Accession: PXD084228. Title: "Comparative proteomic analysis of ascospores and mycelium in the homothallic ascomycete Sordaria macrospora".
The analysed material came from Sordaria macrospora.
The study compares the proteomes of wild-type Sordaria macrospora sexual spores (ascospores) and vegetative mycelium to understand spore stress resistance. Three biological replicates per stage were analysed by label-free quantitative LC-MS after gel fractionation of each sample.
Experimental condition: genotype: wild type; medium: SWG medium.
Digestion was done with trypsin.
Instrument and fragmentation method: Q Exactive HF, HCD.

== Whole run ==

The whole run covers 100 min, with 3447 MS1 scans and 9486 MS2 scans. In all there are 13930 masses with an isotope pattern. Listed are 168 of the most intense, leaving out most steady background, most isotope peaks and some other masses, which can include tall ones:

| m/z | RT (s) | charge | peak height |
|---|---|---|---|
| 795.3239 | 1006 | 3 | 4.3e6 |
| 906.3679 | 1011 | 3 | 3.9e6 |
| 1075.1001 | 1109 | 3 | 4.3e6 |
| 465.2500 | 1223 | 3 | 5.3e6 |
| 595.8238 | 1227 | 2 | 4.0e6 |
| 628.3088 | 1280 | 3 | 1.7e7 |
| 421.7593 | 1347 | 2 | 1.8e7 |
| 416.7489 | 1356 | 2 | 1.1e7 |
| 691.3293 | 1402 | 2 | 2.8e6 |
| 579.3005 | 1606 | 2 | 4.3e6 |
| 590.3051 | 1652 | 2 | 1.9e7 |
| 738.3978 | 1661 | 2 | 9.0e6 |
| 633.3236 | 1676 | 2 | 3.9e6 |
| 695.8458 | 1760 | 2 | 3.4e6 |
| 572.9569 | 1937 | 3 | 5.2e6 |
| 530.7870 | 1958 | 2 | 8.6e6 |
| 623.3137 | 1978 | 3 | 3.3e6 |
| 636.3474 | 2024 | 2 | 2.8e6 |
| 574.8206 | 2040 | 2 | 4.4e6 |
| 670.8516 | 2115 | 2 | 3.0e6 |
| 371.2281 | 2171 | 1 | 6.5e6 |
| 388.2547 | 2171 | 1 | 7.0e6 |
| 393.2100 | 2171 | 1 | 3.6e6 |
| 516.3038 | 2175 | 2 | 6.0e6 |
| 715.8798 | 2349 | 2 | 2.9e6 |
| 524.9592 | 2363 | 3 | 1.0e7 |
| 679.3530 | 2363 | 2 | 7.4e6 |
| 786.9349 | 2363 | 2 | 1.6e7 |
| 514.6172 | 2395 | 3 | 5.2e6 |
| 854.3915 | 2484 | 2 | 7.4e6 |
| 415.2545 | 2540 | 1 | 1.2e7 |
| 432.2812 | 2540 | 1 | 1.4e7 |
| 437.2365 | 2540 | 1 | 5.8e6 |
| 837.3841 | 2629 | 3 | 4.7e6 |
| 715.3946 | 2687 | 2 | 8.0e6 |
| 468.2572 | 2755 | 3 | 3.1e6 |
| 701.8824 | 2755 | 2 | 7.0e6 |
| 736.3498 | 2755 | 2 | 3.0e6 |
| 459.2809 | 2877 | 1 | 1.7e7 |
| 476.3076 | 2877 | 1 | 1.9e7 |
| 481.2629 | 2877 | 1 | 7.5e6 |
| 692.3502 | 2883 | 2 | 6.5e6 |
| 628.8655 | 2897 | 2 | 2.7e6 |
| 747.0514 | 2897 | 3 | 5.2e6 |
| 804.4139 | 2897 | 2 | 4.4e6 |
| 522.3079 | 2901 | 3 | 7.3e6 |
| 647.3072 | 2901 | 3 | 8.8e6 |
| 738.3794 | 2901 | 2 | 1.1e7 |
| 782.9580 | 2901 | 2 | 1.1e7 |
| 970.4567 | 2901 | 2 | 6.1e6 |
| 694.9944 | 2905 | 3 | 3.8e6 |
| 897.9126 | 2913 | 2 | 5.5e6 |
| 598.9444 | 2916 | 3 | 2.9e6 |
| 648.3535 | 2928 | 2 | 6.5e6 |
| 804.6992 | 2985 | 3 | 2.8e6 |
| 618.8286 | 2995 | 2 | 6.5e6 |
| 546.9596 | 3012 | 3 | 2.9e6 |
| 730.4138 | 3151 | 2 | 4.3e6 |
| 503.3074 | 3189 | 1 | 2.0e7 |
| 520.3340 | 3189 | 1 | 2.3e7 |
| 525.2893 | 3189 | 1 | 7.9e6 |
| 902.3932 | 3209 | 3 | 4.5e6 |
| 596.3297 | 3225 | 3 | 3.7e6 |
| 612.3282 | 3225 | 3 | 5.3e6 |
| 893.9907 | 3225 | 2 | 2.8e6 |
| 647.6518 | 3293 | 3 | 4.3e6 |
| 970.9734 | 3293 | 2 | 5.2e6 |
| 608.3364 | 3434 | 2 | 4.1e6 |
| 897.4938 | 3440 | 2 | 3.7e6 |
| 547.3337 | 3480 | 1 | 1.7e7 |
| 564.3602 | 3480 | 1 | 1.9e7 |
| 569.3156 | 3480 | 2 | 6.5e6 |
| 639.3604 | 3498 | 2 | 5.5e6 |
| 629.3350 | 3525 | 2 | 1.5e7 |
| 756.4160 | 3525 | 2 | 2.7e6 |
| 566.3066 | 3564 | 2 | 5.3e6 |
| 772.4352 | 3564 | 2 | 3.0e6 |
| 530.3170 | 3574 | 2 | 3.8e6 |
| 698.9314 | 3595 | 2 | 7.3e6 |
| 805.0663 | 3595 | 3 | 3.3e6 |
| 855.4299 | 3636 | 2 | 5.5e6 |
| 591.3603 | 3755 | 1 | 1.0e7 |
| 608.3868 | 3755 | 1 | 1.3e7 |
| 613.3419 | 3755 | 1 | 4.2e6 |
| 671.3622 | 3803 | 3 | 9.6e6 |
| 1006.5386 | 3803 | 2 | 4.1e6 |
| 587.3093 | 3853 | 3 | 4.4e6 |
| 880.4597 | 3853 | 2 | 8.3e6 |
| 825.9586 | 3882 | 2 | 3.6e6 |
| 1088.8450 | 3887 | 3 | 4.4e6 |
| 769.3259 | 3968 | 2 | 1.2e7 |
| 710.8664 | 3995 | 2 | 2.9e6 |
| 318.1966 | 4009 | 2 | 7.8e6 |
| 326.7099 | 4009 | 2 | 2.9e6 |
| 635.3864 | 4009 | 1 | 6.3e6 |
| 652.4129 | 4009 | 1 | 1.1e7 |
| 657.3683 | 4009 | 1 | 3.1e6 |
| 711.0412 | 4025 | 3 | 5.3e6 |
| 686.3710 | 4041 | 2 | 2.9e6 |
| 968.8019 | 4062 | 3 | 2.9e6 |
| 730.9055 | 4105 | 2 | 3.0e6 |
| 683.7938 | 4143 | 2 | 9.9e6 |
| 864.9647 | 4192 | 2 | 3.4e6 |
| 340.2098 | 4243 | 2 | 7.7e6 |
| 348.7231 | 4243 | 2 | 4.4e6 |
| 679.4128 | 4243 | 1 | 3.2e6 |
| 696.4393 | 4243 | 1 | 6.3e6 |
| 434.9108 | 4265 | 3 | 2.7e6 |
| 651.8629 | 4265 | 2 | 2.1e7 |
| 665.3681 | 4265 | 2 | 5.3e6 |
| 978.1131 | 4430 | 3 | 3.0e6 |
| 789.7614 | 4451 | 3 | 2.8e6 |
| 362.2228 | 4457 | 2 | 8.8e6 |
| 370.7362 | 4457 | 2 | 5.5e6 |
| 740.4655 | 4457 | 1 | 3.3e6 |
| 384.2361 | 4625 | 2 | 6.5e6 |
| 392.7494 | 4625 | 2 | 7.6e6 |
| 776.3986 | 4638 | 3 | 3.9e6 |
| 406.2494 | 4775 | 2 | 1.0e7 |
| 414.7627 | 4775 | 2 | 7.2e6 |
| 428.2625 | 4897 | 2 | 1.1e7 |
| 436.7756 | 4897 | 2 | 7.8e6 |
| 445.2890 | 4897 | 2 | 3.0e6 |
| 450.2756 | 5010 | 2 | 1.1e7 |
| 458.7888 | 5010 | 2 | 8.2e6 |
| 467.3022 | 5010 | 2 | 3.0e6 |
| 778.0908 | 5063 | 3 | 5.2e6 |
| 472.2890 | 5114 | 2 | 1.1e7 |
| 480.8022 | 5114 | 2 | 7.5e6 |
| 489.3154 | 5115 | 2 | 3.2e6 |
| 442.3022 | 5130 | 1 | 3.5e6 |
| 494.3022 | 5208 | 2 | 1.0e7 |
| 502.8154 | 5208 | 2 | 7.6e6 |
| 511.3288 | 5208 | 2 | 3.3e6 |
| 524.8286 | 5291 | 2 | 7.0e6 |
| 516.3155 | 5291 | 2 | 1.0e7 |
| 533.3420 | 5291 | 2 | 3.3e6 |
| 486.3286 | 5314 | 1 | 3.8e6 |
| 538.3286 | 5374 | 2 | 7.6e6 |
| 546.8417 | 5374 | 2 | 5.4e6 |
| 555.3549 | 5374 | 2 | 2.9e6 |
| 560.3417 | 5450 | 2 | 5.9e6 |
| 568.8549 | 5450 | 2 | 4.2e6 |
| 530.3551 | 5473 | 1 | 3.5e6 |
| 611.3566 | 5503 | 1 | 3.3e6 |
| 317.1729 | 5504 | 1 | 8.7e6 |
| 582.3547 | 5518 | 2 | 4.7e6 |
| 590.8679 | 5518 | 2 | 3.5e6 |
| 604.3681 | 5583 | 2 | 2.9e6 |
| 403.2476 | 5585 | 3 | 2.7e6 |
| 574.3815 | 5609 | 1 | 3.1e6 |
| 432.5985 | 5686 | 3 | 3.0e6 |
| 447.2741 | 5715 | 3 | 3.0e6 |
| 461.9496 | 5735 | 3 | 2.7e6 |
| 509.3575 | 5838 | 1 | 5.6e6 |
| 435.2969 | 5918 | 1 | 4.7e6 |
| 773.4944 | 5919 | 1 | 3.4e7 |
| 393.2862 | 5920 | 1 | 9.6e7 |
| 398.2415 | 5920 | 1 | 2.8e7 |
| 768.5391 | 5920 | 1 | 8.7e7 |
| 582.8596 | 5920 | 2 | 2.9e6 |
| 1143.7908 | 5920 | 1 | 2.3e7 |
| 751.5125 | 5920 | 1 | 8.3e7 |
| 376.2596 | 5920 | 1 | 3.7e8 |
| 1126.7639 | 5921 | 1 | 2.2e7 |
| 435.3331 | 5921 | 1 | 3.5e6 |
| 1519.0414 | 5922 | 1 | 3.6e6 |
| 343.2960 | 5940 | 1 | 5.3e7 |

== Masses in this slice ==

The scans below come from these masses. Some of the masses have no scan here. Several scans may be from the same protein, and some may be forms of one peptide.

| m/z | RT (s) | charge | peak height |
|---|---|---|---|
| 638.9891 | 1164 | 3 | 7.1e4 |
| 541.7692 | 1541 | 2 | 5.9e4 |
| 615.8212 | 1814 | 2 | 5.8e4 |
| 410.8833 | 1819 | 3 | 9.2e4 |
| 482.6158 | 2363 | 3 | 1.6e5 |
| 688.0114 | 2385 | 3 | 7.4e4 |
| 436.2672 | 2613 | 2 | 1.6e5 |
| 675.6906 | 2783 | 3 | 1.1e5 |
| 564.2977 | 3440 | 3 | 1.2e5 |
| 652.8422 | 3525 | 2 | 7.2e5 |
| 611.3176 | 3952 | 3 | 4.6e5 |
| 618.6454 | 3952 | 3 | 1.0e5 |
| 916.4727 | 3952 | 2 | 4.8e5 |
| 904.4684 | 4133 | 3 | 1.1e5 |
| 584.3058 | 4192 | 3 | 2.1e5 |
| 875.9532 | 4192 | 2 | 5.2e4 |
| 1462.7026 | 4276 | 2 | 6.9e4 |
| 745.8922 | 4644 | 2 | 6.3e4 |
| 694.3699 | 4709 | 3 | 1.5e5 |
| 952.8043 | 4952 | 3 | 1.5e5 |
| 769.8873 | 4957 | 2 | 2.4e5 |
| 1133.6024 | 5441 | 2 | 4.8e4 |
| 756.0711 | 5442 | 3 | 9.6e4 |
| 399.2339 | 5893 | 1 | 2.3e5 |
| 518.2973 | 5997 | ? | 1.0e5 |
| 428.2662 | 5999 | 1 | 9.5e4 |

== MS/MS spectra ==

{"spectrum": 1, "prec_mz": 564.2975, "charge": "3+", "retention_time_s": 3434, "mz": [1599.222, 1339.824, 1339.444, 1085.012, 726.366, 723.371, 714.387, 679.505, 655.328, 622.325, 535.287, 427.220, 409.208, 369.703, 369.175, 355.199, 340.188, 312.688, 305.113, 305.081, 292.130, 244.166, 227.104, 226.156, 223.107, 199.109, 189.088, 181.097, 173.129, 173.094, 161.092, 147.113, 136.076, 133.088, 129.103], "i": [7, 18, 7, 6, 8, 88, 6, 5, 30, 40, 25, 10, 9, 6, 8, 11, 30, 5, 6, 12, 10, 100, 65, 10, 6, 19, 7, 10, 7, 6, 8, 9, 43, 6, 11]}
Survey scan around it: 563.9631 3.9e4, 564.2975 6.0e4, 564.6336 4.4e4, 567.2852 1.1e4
Assigned peaks: 147.113 y1 +K, 244.166 y2 +P, 535.287 y4 +YQ, 622.325 y5 +S, 723.371 y6 +T, 129.103 y1-H2O, 226.156 y2-H2O, 355.199 y3-NH3, 161.092 internal TS-CO, 189.088 internal TS, 199.109 internal PE-CO, 227.104 internal PE, 292.130 internal YQ, 340.188 internal PEL, 427.220 internal PELS, 655.328 internal PELSLD, 136.076 immonium Y
Matches:
1. GAPELSLDAITSYQPK picked at isotope +1 (90%)
Protein: HypA protein (SMACR_02639, A0A8S9A2Q6)

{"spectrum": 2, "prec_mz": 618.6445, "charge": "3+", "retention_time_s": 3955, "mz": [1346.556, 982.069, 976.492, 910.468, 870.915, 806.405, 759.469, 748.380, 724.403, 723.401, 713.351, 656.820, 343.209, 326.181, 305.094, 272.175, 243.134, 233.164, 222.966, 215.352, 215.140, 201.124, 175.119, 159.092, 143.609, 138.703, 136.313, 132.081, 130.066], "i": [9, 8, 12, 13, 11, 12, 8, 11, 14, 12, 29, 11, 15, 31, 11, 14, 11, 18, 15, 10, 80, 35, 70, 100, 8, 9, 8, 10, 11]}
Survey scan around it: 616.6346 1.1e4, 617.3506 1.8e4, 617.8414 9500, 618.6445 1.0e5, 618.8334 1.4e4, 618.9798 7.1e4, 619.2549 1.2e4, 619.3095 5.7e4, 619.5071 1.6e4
Assigned peaks: 175.119 y1 +R, 343.209 y3 +PA, 656.820 y11^2, 713.351 y12^2 +L, 806.405 y13^2 +W, 870.915 y14^2 +E, 243.134 b2 +IE, 326.181 y3-NH3, 215.140 a2, 201.124 internal LS, 159.092 immonium W
Matches:
1. IEWLSQLNTEFQPAR + a sodium ion in place of a proton (+21.982 Da) (site open) (40%)
2. none of these (60%)
Protein: Pyruvate kinase (SMACR_04927, A0A8S8ZME6), if the peptide is right

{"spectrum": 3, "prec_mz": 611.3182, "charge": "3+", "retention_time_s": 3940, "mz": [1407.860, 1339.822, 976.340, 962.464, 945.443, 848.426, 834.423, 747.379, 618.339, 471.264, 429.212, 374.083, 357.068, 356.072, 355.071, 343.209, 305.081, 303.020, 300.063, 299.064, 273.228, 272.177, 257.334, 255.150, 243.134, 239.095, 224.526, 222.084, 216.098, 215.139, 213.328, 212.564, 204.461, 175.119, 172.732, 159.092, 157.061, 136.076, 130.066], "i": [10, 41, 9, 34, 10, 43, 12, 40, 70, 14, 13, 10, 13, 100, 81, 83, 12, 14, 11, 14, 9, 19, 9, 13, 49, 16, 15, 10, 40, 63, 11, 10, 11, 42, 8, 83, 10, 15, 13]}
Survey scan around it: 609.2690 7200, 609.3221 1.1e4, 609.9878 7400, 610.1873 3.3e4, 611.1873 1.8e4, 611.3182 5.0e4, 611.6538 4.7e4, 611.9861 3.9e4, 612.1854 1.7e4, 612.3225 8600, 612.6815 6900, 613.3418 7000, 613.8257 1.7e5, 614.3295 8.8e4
Assigned peaks: 175.119 y1 +R, 343.209 y3 +PA, 471.264 y4 +Q, 618.339 y5 +F, 747.379 y6 +E, 848.426 y7 +T, 962.464 y8 +N, 243.134 b2 +IE, 429.212 b3 +W, 945.443 y8-NH3, 215.139 a2, 216.098 internal SQ, 159.092 immonium W
Matches:
1. IEWLSQLNTEFQPAR (99%)
Protein: Pyruvate kinase (SMACR_04927, A0A8S8ZME6)

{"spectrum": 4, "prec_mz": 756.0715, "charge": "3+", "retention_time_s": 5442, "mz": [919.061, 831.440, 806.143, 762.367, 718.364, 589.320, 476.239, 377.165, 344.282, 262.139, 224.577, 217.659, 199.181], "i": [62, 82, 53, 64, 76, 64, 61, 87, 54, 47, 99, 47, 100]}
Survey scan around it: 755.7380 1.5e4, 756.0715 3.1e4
Assigned peaks: 262.139 y2 +DK, 377.165 y3 +D, 476.239 y4 +V, 589.320 y5 +I, 718.364 y6 +E, 831.440 y7 +L, 199.181 a2
Matches:
1. IIYVDDGVLAFEVLEIVDDK picked at isotope +1 (90%)
Protein: Pyruvate kinase (SMACR_04927, A0A8S8ZME6)

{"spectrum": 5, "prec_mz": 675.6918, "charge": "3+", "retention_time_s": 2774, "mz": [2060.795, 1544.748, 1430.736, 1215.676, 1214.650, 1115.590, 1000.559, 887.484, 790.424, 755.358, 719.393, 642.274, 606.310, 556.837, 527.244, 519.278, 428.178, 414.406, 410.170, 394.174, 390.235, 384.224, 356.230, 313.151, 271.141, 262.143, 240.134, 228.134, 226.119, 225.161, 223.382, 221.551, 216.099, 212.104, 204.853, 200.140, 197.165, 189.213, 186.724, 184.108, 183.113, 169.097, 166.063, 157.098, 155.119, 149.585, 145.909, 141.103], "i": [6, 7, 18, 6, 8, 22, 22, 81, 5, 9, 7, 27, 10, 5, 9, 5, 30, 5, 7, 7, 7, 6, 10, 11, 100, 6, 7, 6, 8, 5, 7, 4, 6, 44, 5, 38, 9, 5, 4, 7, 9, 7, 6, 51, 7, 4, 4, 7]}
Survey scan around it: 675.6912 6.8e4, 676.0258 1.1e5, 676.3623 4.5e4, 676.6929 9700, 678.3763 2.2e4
Assigned peaks: 262.143 y2 +DK, 390.235 y3 +K, 519.278 y4 +E, 606.310 y5 +S, 719.393 y6 +L, 790.424 y7 +A, 887.484 y8 +P, 1000.559 y9 +L, 1115.590 y10 +D, 1214.650 y11 +V, 1430.736 y13 +TD, 157.098 b2 +GV, 271.141 b3 +N, 384.224 b4 +L, 356.230 a4, 141.103 internal PA-CO, 169.097 internal PA, 184.108 internal PN-CO, 200.140 internal NL-CO, 212.104 internal PN, 216.099 internal NT, 228.134 internal NL, 313.151 internal PNT, 428.178 internal PNTD, 527.244 internal PNTDV, 642.274 internal PNTDVD
Matches:
1. GVNLPNTDVDLPALSEKDK (99%)
Protein: Pyruvate kinase (SMACR_04927, A0A8S8ZME6)

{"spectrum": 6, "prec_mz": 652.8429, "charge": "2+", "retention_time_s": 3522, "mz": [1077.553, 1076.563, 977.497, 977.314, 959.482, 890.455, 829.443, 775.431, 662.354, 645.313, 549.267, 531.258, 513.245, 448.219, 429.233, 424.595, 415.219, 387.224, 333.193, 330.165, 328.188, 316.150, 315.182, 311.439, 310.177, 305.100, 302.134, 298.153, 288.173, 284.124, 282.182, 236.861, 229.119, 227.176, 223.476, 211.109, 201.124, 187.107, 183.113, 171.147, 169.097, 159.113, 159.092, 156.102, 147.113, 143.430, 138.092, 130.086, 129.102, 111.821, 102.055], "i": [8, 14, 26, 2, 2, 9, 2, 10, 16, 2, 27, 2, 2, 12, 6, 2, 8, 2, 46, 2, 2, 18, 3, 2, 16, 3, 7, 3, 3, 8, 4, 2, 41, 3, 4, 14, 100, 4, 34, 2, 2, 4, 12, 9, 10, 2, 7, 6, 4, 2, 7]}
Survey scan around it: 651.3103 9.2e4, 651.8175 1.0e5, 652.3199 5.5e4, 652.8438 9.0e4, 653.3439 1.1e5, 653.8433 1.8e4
Assigned peaks: 147.113 y1 +K, 333.193 y2 +W, 448.219 y3 +D, 549.267 y4 +T, 662.354 y5 +I, 775.431 y6 +L, 890.455 y7 +D, 977.497 y8 +S, 1076.563 y9 +V, 229.119 b2 +EV, 328.188 b3 +V, 415.219 b4 +S, 129.102 y1-H2O, 130.086 y1-NH3, 315.182 y2-H2O, 531.258 y4-H2O, 959.482 y8-H2O, 211.109 b2-H2O, 310.177 b3-H2O, 102.055 a1, 201.124 a2, 387.224 a4, 159.113 internal VS-CO, 169.097 internal VS-H2O, 187.107 internal VS, 227.176 internal LI, 284.124 internal VSD-H2O, 302.134 internal VSD, 316.150 internal SDL, 330.165 internal ITD, 429.233 internal SDLI, 159.092 immonium W
Matches:
1. EVVSDLITDWK (99%)
Protein: HypA protein (SMACR_02639, A0A8S9A2Q6)

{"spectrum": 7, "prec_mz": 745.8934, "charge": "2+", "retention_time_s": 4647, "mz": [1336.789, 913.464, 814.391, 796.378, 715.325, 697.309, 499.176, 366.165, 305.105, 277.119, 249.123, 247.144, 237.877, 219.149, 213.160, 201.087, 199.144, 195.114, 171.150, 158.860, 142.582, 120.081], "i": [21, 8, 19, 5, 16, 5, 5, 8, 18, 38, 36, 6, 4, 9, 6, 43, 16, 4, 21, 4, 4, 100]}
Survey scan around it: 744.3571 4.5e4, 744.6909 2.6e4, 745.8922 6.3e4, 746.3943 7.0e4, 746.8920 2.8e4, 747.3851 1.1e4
Assigned peaks: 366.165 y3 +FEA, 199.144 b2 +VV, 715.325 b8, 814.391 b9 +V, 913.464 b10 +V, 201.087 y2-H2O, 697.309 b8-H2O, 796.378 b9-H2O, 171.150 a2, 213.160 internal VL, 219.149 internal VF-CO, 247.144 internal VF, 249.123 internal FE-CO, 277.119 internal FE, 120.081 immonium F
Matches:
1. VVTAGDDGVVLVFEA (90%)
Protein: WD40 repeat-like protein (SMACR_05993, A0A8S8ZQU4)

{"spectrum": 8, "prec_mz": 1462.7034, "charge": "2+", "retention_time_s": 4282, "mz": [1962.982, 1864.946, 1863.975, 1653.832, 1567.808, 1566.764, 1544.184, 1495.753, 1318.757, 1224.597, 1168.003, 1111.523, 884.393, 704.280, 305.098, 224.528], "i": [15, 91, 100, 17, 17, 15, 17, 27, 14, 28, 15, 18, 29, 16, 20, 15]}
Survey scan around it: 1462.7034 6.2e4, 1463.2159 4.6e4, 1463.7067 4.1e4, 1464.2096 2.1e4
Assigned peaks: 884.393 y7, 1111.523 y9 +NI, 1224.597 y10 +L, 1495.753 y13 +GTI, 1566.764 y14 +A, 1653.832 y15 +S, 1863.975 y17 +PI, 704.280 b7
Matches:
1. TGNTTNDEDLPISAGTILNITTDEQYK (90%)
Protein: Pyruvate kinase (SMACR_04927, A0A8S8ZME6)

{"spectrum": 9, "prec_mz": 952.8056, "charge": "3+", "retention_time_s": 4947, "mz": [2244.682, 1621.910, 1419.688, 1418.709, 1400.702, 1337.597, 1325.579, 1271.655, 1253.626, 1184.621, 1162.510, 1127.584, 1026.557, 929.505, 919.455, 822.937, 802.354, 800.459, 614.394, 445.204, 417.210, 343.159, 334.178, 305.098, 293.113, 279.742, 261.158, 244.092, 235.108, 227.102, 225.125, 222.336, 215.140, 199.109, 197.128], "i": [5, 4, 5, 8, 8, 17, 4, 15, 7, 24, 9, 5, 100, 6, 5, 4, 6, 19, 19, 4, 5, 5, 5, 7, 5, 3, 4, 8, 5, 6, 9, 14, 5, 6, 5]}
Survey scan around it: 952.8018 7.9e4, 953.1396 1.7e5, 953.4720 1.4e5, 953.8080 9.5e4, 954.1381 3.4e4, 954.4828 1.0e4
Assigned peaks: 614.394 y5, 800.459 y7 +AD, 929.505 y8 +E, 1026.557 y9 +P, 1127.584 y10 +T, 1184.621 y11 +G, 1271.655 y12 +S, 1418.709 y13 +F, 919.455 b8, 1162.510 b10 +NE, 1325.579 b11 +Y, 1253.626 y12-H2O, 1400.702 y13-H2O, 225.125 b2-H2O, 445.204 b4-H2O, 802.354 b7-H2O, 215.140 a2, 199.109 internal TP, 227.102 internal PE, 235.108 internal FS, 244.092 internal NE, 261.158 internal LF, 293.113 internal YE, 343.159 internal VNE
Matches:
1. ELGYEEVVNEYLFSGTPEADNLLVR (90%)
Protein: HypA protein (SMACR_02639, A0A8S9A2Q6)

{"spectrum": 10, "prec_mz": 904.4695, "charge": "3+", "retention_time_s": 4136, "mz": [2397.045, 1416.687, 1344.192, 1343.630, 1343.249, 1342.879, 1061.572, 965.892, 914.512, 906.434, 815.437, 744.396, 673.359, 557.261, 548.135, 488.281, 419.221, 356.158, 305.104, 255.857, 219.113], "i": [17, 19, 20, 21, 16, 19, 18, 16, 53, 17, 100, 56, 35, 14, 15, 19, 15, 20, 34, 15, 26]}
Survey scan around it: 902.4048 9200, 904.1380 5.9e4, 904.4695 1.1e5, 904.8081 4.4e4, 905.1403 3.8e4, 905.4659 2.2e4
Assigned peaks: 488.281 y5, 673.359 y8 +GGA, 744.396 y9 +A, 815.437 y10 +A, 914.512 y11 +V, 1061.572 y12 +F, 219.113 b2 +FA, 906.434 b9-H2O, 356.158 internal PSGN
Matches:
1. FAVEGGLYSVAISPSGNFVAAGGAGGNIK picked at isotope +1 (85%)
2. none of these (15%)
Protein: WD40 repeat-like protein (SMACR_05993, A0A8S8ZQU4)

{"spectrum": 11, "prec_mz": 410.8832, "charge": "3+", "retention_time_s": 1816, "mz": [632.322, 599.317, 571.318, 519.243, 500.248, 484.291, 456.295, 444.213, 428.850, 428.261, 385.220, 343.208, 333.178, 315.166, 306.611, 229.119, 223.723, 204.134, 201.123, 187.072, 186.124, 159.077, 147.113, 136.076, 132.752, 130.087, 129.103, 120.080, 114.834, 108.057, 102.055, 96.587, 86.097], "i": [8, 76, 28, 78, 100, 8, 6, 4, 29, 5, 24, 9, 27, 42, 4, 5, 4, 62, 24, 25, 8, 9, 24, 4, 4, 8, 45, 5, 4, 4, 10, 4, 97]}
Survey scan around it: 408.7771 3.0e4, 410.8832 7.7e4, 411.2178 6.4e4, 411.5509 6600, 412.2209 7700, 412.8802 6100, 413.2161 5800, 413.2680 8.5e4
Assigned peaks: 147.113 y1 +K, 204.134 y2 +G, 333.178 y3 +E, 519.243 y5 +GE, 632.322 y6 +L, 229.119 b2 +DI, 385.220 b3 +R, 500.248 b4 +D, 599.317 b5 +V, 129.103 y1-H2O, 130.087 y1-NH3, 186.124 y2-H2O, 315.166 y3-H2O, 444.213 y4-H2O, 201.123 a2, 571.318 a5, 159.077 internal GE-CO, 187.072 internal GE, 484.291 internal IRDV, 86.097 immonium L/I, 102.055 immonium E
Matches:
1. DIRDVLGEEGK (99%)
Protein: Pyruvate kinase (SMACR_04927, A0A8S8ZME6)

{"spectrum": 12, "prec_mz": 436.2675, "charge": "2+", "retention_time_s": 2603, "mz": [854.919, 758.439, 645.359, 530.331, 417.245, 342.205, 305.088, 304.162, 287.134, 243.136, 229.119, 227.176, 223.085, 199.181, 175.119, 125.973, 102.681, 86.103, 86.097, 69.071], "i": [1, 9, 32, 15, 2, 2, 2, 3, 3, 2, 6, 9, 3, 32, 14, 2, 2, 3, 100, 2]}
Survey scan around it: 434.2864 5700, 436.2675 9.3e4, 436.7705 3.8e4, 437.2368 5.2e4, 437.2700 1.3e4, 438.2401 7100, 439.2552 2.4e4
Assigned peaks: 175.119 y1 +R, 304.162 y2 +E, 417.245 y3 +L, 530.331 y4 +L, 645.359 y5 +D, 758.439 y6 +L, 227.176 b2 +IL, 342.205 b3 +D, 287.134 y2-NH3, 199.181 a2, 229.119 internal LD, 243.136 internal LE, 86.097 immonium L/I
Matches:
1. ILDLLER (99%)
Protein: HypA protein (SMACR_02639, A0A8S9A2Q6)

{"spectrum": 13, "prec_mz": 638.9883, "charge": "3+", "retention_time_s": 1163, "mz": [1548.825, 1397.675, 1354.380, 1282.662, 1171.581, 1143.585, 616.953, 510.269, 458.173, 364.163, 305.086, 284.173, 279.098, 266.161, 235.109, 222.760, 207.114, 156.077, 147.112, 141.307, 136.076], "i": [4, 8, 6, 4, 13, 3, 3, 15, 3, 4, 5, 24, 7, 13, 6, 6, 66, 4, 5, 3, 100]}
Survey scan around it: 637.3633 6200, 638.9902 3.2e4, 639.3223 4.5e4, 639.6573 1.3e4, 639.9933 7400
Assigned peaks: 147.112 y1 +K, 284.173 y2 +H, 207.114 y3^2 +E, 510.269 y4 +P, 235.109 b2 +AY, 266.161 y2-H2O, 279.098 internal YD, 364.163 internal PEH, 136.076 immonium Y
Matches:
1. AYDGNAGYQRPVLPEHK (90%)
Protein: HypA protein (SMACR_02639, A0A8S9A2Q6)

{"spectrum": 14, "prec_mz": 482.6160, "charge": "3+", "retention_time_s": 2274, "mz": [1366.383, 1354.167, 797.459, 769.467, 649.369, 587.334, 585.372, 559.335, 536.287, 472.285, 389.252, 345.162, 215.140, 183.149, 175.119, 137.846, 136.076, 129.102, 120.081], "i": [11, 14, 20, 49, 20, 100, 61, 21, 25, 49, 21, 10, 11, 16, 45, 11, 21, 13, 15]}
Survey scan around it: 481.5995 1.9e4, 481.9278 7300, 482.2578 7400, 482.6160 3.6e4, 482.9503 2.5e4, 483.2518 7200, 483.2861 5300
Assigned peaks: 175.119 y1 +R, 389.252 y3 +IT, 536.287 y4 +M[Oxidation], 649.369 y5 +I, 587.334 b5, 797.459 b7 +PI, 472.285 y4-CH4SO, 585.372 y5-CH4SO, 559.335 a5, 215.140 internal IT, 136.076 immonium Y
Matches:
1. YRPVAPIIM[Oxidation]ITR (90%)
Protein: Pyruvate kinase (SMACR_04927, A0A8S8ZME6)

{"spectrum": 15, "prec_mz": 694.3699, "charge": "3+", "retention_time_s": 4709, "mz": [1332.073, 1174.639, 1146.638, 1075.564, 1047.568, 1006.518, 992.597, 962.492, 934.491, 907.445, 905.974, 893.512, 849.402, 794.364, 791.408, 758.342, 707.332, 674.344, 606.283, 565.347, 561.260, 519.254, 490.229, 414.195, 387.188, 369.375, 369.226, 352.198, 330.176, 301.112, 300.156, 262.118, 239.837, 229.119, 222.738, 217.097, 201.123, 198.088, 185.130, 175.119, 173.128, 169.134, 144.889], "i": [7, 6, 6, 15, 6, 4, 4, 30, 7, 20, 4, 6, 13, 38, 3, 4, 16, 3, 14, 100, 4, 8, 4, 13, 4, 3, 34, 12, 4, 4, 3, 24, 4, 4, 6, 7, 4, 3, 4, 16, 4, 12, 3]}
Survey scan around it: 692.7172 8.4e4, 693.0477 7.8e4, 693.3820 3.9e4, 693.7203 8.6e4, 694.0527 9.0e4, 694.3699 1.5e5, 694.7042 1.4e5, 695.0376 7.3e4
Assigned peaks: nothing assigned
Matches: unknown

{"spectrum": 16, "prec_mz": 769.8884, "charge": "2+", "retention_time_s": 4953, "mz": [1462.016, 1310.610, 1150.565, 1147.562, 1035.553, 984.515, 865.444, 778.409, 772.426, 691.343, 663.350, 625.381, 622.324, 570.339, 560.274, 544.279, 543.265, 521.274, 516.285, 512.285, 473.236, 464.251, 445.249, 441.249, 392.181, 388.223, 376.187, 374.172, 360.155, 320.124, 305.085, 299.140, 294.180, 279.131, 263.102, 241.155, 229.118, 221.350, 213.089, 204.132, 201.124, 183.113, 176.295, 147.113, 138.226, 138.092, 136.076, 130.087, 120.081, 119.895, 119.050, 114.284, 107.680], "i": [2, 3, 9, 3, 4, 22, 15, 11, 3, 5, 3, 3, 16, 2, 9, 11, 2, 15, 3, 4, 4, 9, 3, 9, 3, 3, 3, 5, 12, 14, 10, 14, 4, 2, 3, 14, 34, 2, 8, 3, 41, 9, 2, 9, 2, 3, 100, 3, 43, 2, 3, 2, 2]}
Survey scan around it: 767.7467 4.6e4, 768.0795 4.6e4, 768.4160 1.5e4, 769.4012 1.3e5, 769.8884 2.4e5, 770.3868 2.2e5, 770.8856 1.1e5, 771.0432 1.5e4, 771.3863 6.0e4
Assigned peaks: 147.113 y1 +K, 294.180 y2 +F, 441.249 y3 +F, 512.285 y4 +A, 625.381 y5 +L, 772.426 y6 +F, 984.515 y8 +PD, 1147.562 y9 +Y, 229.118 b2 +EV, 392.181 b3 +Y, 130.087 y1-NH3, 374.172 b3-H2O, 201.124 a2, 213.089 internal PD, 263.102 internal DF, 360.155 internal PDF, 376.187 internal DFL, 473.236 internal PDFL, 544.279 internal PDFLA, 691.343 internal PDFLAF, 120.081 immonium F, 136.076 immonium Y
Matches:
1. EVYYPDFLAFFK (90%)
Protein: HypA protein (SMACR_02639, A0A8S9A2Q6)

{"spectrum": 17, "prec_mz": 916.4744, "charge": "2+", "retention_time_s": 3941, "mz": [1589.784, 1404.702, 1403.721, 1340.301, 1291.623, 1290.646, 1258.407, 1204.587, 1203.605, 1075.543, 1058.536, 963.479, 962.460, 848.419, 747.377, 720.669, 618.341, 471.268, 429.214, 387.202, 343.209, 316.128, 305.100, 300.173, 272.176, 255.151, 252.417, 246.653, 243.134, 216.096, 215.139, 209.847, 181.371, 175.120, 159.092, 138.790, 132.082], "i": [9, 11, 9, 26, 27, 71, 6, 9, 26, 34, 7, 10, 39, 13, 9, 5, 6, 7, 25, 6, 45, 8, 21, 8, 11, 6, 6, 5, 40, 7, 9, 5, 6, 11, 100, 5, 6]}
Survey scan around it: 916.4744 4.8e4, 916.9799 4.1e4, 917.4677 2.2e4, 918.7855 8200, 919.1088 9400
The same neutral mass as scan 3, in a different charge state and at about the same time. The peaks in common include that scan's b3, y1, y3, y4, y5, y6, y7 and y8.
Assigned peaks: 175.120 y1 +R, 343.209 y3 +PA, 471.268 y4 +Q, 618.341 y5 +F, 747.377 y6 +E, 848.419 y7 +T, 962.460 y8 +N, 1075.543 y9 +L, 1203.605 y10 +Q, 1290.646 y11 +S, 1403.721 y12 +L, 1589.784 y13 +W, 243.134 b2 +IE, 429.214 b3 +W, 1058.536 y9-NH3, 215.139 a2, 216.096 internal SQ, 272.176 internal WL-CO, 300.173 internal WL, 316.128 internal EW, 387.202 internal WLS, 159.092 immonium W
Matches:
1. IEWLSQLNTEFQPAR (99%)
Protein: Pyruvate kinase (SMACR_04927, A0A8S8ZME6)

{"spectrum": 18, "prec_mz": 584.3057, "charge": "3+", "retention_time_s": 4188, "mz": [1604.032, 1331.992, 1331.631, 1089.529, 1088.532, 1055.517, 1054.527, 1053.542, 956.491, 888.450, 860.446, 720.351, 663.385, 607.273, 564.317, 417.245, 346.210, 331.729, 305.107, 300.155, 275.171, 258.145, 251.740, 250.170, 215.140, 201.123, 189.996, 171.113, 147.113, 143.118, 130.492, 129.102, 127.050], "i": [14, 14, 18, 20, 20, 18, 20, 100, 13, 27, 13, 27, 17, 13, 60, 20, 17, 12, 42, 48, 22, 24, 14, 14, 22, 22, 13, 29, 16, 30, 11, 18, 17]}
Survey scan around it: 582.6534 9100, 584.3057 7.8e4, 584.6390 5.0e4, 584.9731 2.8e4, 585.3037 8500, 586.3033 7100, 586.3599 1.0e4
Assigned peaks: 147.113 y1 +K, 275.171 y2 +Q, 346.210 y3 +A, 417.245 y4 +A, 564.317 y5 +F, 663.385 y6 +V, 607.273 b6, 720.351 b7 +I, 888.450 b9 +PA, 1088.532 b11 +AE, 129.102 y1-H2O, 258.145 y2-NH3, 300.155 internal GIE, 1089.529 b11 iso1
Matches:
1. GDLGIEIPAAEVFAAQK with a sodium ion in place of a proton (+21.982 Da); the site is not settled (90%)
Protein: Pyruvate kinase (SMACR_04927, A0A8S8ZME6)

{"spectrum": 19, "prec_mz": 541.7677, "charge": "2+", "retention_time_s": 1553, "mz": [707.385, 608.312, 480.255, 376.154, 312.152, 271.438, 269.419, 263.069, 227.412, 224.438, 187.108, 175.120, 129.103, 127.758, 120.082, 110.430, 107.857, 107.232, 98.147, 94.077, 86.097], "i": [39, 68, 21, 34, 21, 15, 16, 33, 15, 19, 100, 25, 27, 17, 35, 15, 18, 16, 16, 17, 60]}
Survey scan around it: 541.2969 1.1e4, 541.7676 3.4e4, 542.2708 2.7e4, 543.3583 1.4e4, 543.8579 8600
Assigned peaks: 175.120 y1 +R, 480.255 y4 +YAA, 608.312 y5 +Q, 707.385 y6 +V, 263.069 b2 +M[Oxidation]D, 376.154 b3 +L, 86.097 immonium L/I
Matches:
1. M[Oxidation]DLVQYAAR (99%)
Protein: HypA protein (SMACR_02639, A0A8S9A2Q6)

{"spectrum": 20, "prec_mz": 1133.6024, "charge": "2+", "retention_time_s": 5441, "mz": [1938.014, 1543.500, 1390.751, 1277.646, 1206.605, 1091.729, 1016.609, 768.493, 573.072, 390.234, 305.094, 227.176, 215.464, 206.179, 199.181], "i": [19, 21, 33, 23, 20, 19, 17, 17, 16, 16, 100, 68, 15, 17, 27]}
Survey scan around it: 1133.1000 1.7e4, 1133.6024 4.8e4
Assigned peaks: 1206.605 y10, 1277.646 y11 +A, 1390.751 y12 +L, 227.176 b2 +II, 390.234 b3 +Y, 199.181 a2
Matches:
1. IIYVDDGVLAFEVLEIVDDK picked at isotope +1 (90%)
Protein: Pyruvate kinase (SMACR_04927, A0A8S8ZME6)

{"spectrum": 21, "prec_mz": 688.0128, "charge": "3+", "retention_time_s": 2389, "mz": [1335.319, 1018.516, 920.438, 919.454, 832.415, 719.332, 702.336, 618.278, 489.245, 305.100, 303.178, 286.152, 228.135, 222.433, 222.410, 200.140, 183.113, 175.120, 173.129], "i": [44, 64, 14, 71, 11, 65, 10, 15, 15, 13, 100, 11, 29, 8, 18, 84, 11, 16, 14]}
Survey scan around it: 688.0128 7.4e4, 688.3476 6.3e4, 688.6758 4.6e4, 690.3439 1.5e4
Assigned peaks: 175.120 y1 +R, 303.178 y2 +Q, 489.245 y4 +AD, 618.278 y5 +E, 719.332 y6 +T, 832.415 y7 +L, 919.454 y8 +S, 1018.516 y9 +V, 228.135 b2 +NL, 286.152 y2-NH3, 200.140 a2
Matches:
1. NLTTDNGQTVVSLTEADQR (90%)
Protein: WD40 repeat-like protein (SMACR_05993, A0A8S8ZQU4)

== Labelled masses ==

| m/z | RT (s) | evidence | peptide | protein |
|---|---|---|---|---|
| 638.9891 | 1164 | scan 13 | AYDGNAGYQRPVLPEHK | HypA protein (A0A8S9A2Q6) |
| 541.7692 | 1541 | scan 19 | M[Oxidation]DLVQYAAR | HypA protein (A0A8S9A2Q6) |
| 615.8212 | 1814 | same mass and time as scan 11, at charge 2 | DIRDVLGEEGK | Pyruvate kinase (A0A8S8ZME6) |
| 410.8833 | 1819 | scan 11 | DIRDVLGEEGK | Pyruvate kinase (A0A8S8ZME6) |
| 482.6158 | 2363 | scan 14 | YRPVAPIIM[Oxidation]ITR | Pyruvate kinase (A0A8S8ZME6) |
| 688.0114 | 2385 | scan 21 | NLTTDNGQTVVSLTEADQR | WD40 repeat-like protein (A0A8S8ZQU4) |
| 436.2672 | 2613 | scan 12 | ILDLLER | HypA protein (A0A8S9A2Q6) |
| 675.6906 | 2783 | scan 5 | GVNLPNTDVDLPALSEKDK | Pyruvate kinase (A0A8S8ZME6) |
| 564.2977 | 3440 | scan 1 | GAPELSLDAITSYQPK picked at isotope +1 | HypA protein (A0A8S9A2Q6) |
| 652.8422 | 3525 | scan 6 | EVVSDLITDWK | HypA protein (A0A8S9A2Q6) |
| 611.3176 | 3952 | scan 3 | IEWLSQLNTEFQPAR | Pyruvate kinase (A0A8S8ZME6) |
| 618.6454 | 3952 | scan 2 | IEWLSQLNTEFQPAR with a sodium ion in place of a proton (+21.982 Da) (unlocalised) (only a guess) | Pyruvate kinase (A0A8S8ZME6), if the peptide is right |
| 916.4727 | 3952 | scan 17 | IEWLSQLNTEFQPAR | Pyruvate kinase (A0A8S8ZME6) |
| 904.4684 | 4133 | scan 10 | FAVEGGLYSVAISPSGNFVAAGGAGGNIK picked at isotope +1 | WD40 repeat-like protein (A0A8S8ZQU4) |
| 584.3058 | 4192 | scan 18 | GDLGIEIPAAEVFAAQK plus a sodium ion in place of a proton (+21.982 Da), site not determined | Pyruvate kinase (A0A8S8ZME6) |
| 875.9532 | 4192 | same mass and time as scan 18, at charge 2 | GDLGIEIPAAEVFAAQK with a sodium ion in place of a proton (+21.982 Da); the site is not settled | Pyruvate kinase (A0A8S8ZME6) |
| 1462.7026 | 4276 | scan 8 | TGNTTNDEDLPISAGTILNITTDEQYK | Pyruvate kinase (A0A8S8ZME6) |
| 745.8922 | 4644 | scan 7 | VVTAGDDGVVLVFEA | WD40 repeat-like protein (A0A8S8ZQU4) |
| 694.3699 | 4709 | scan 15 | unknown | - |
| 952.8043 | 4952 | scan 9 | ELGYEEVVNEYLFSGTPEADNLLVR | HypA protein (A0A8S9A2Q6) |
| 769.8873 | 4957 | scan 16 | EVYYPDFLAFFK | HypA protein (A0A8S9A2Q6) |
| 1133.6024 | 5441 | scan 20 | IIYVDDGVLAFEVLEIVDDK picked at isotope +1 | Pyruvate kinase (A0A8S8ZME6) |
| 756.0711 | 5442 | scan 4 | IIYVDDGVLAFEVLEIVDDK picked at isotope +1 | Pyruvate kinase (A0A8S8ZME6) |
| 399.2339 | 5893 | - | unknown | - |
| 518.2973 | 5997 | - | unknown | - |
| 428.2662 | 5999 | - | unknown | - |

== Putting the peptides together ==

- Scans 1, 6, 9, 12, 13, 16 and 19: 7 peptides of HypA protein (SMACR_02639, A0A8S9A2Q6). These scans cover residues 144-171, 181-192, 208-232, 297-303 and 421-445 of its 466 residues.
- Scans 3, 4, 5, 8, 11, 14, 17, 18 and 20: 7 peptides of Pyruvate kinase (SMACR_04927, A0A8S8ZME6). These scans cover residues 15-29, 105-131, 155-174, 191-209, 236-246, 278-294 and 427-438 of its 527 residues. Scan 2 may belong here too.
- Scans 7, 10 and 21: 3 peptides of WD40 repeat-like protein (SMACR_05993, A0A8S8ZQU4). These scans cover residues 389-436 and 628-642 of its 642 residues.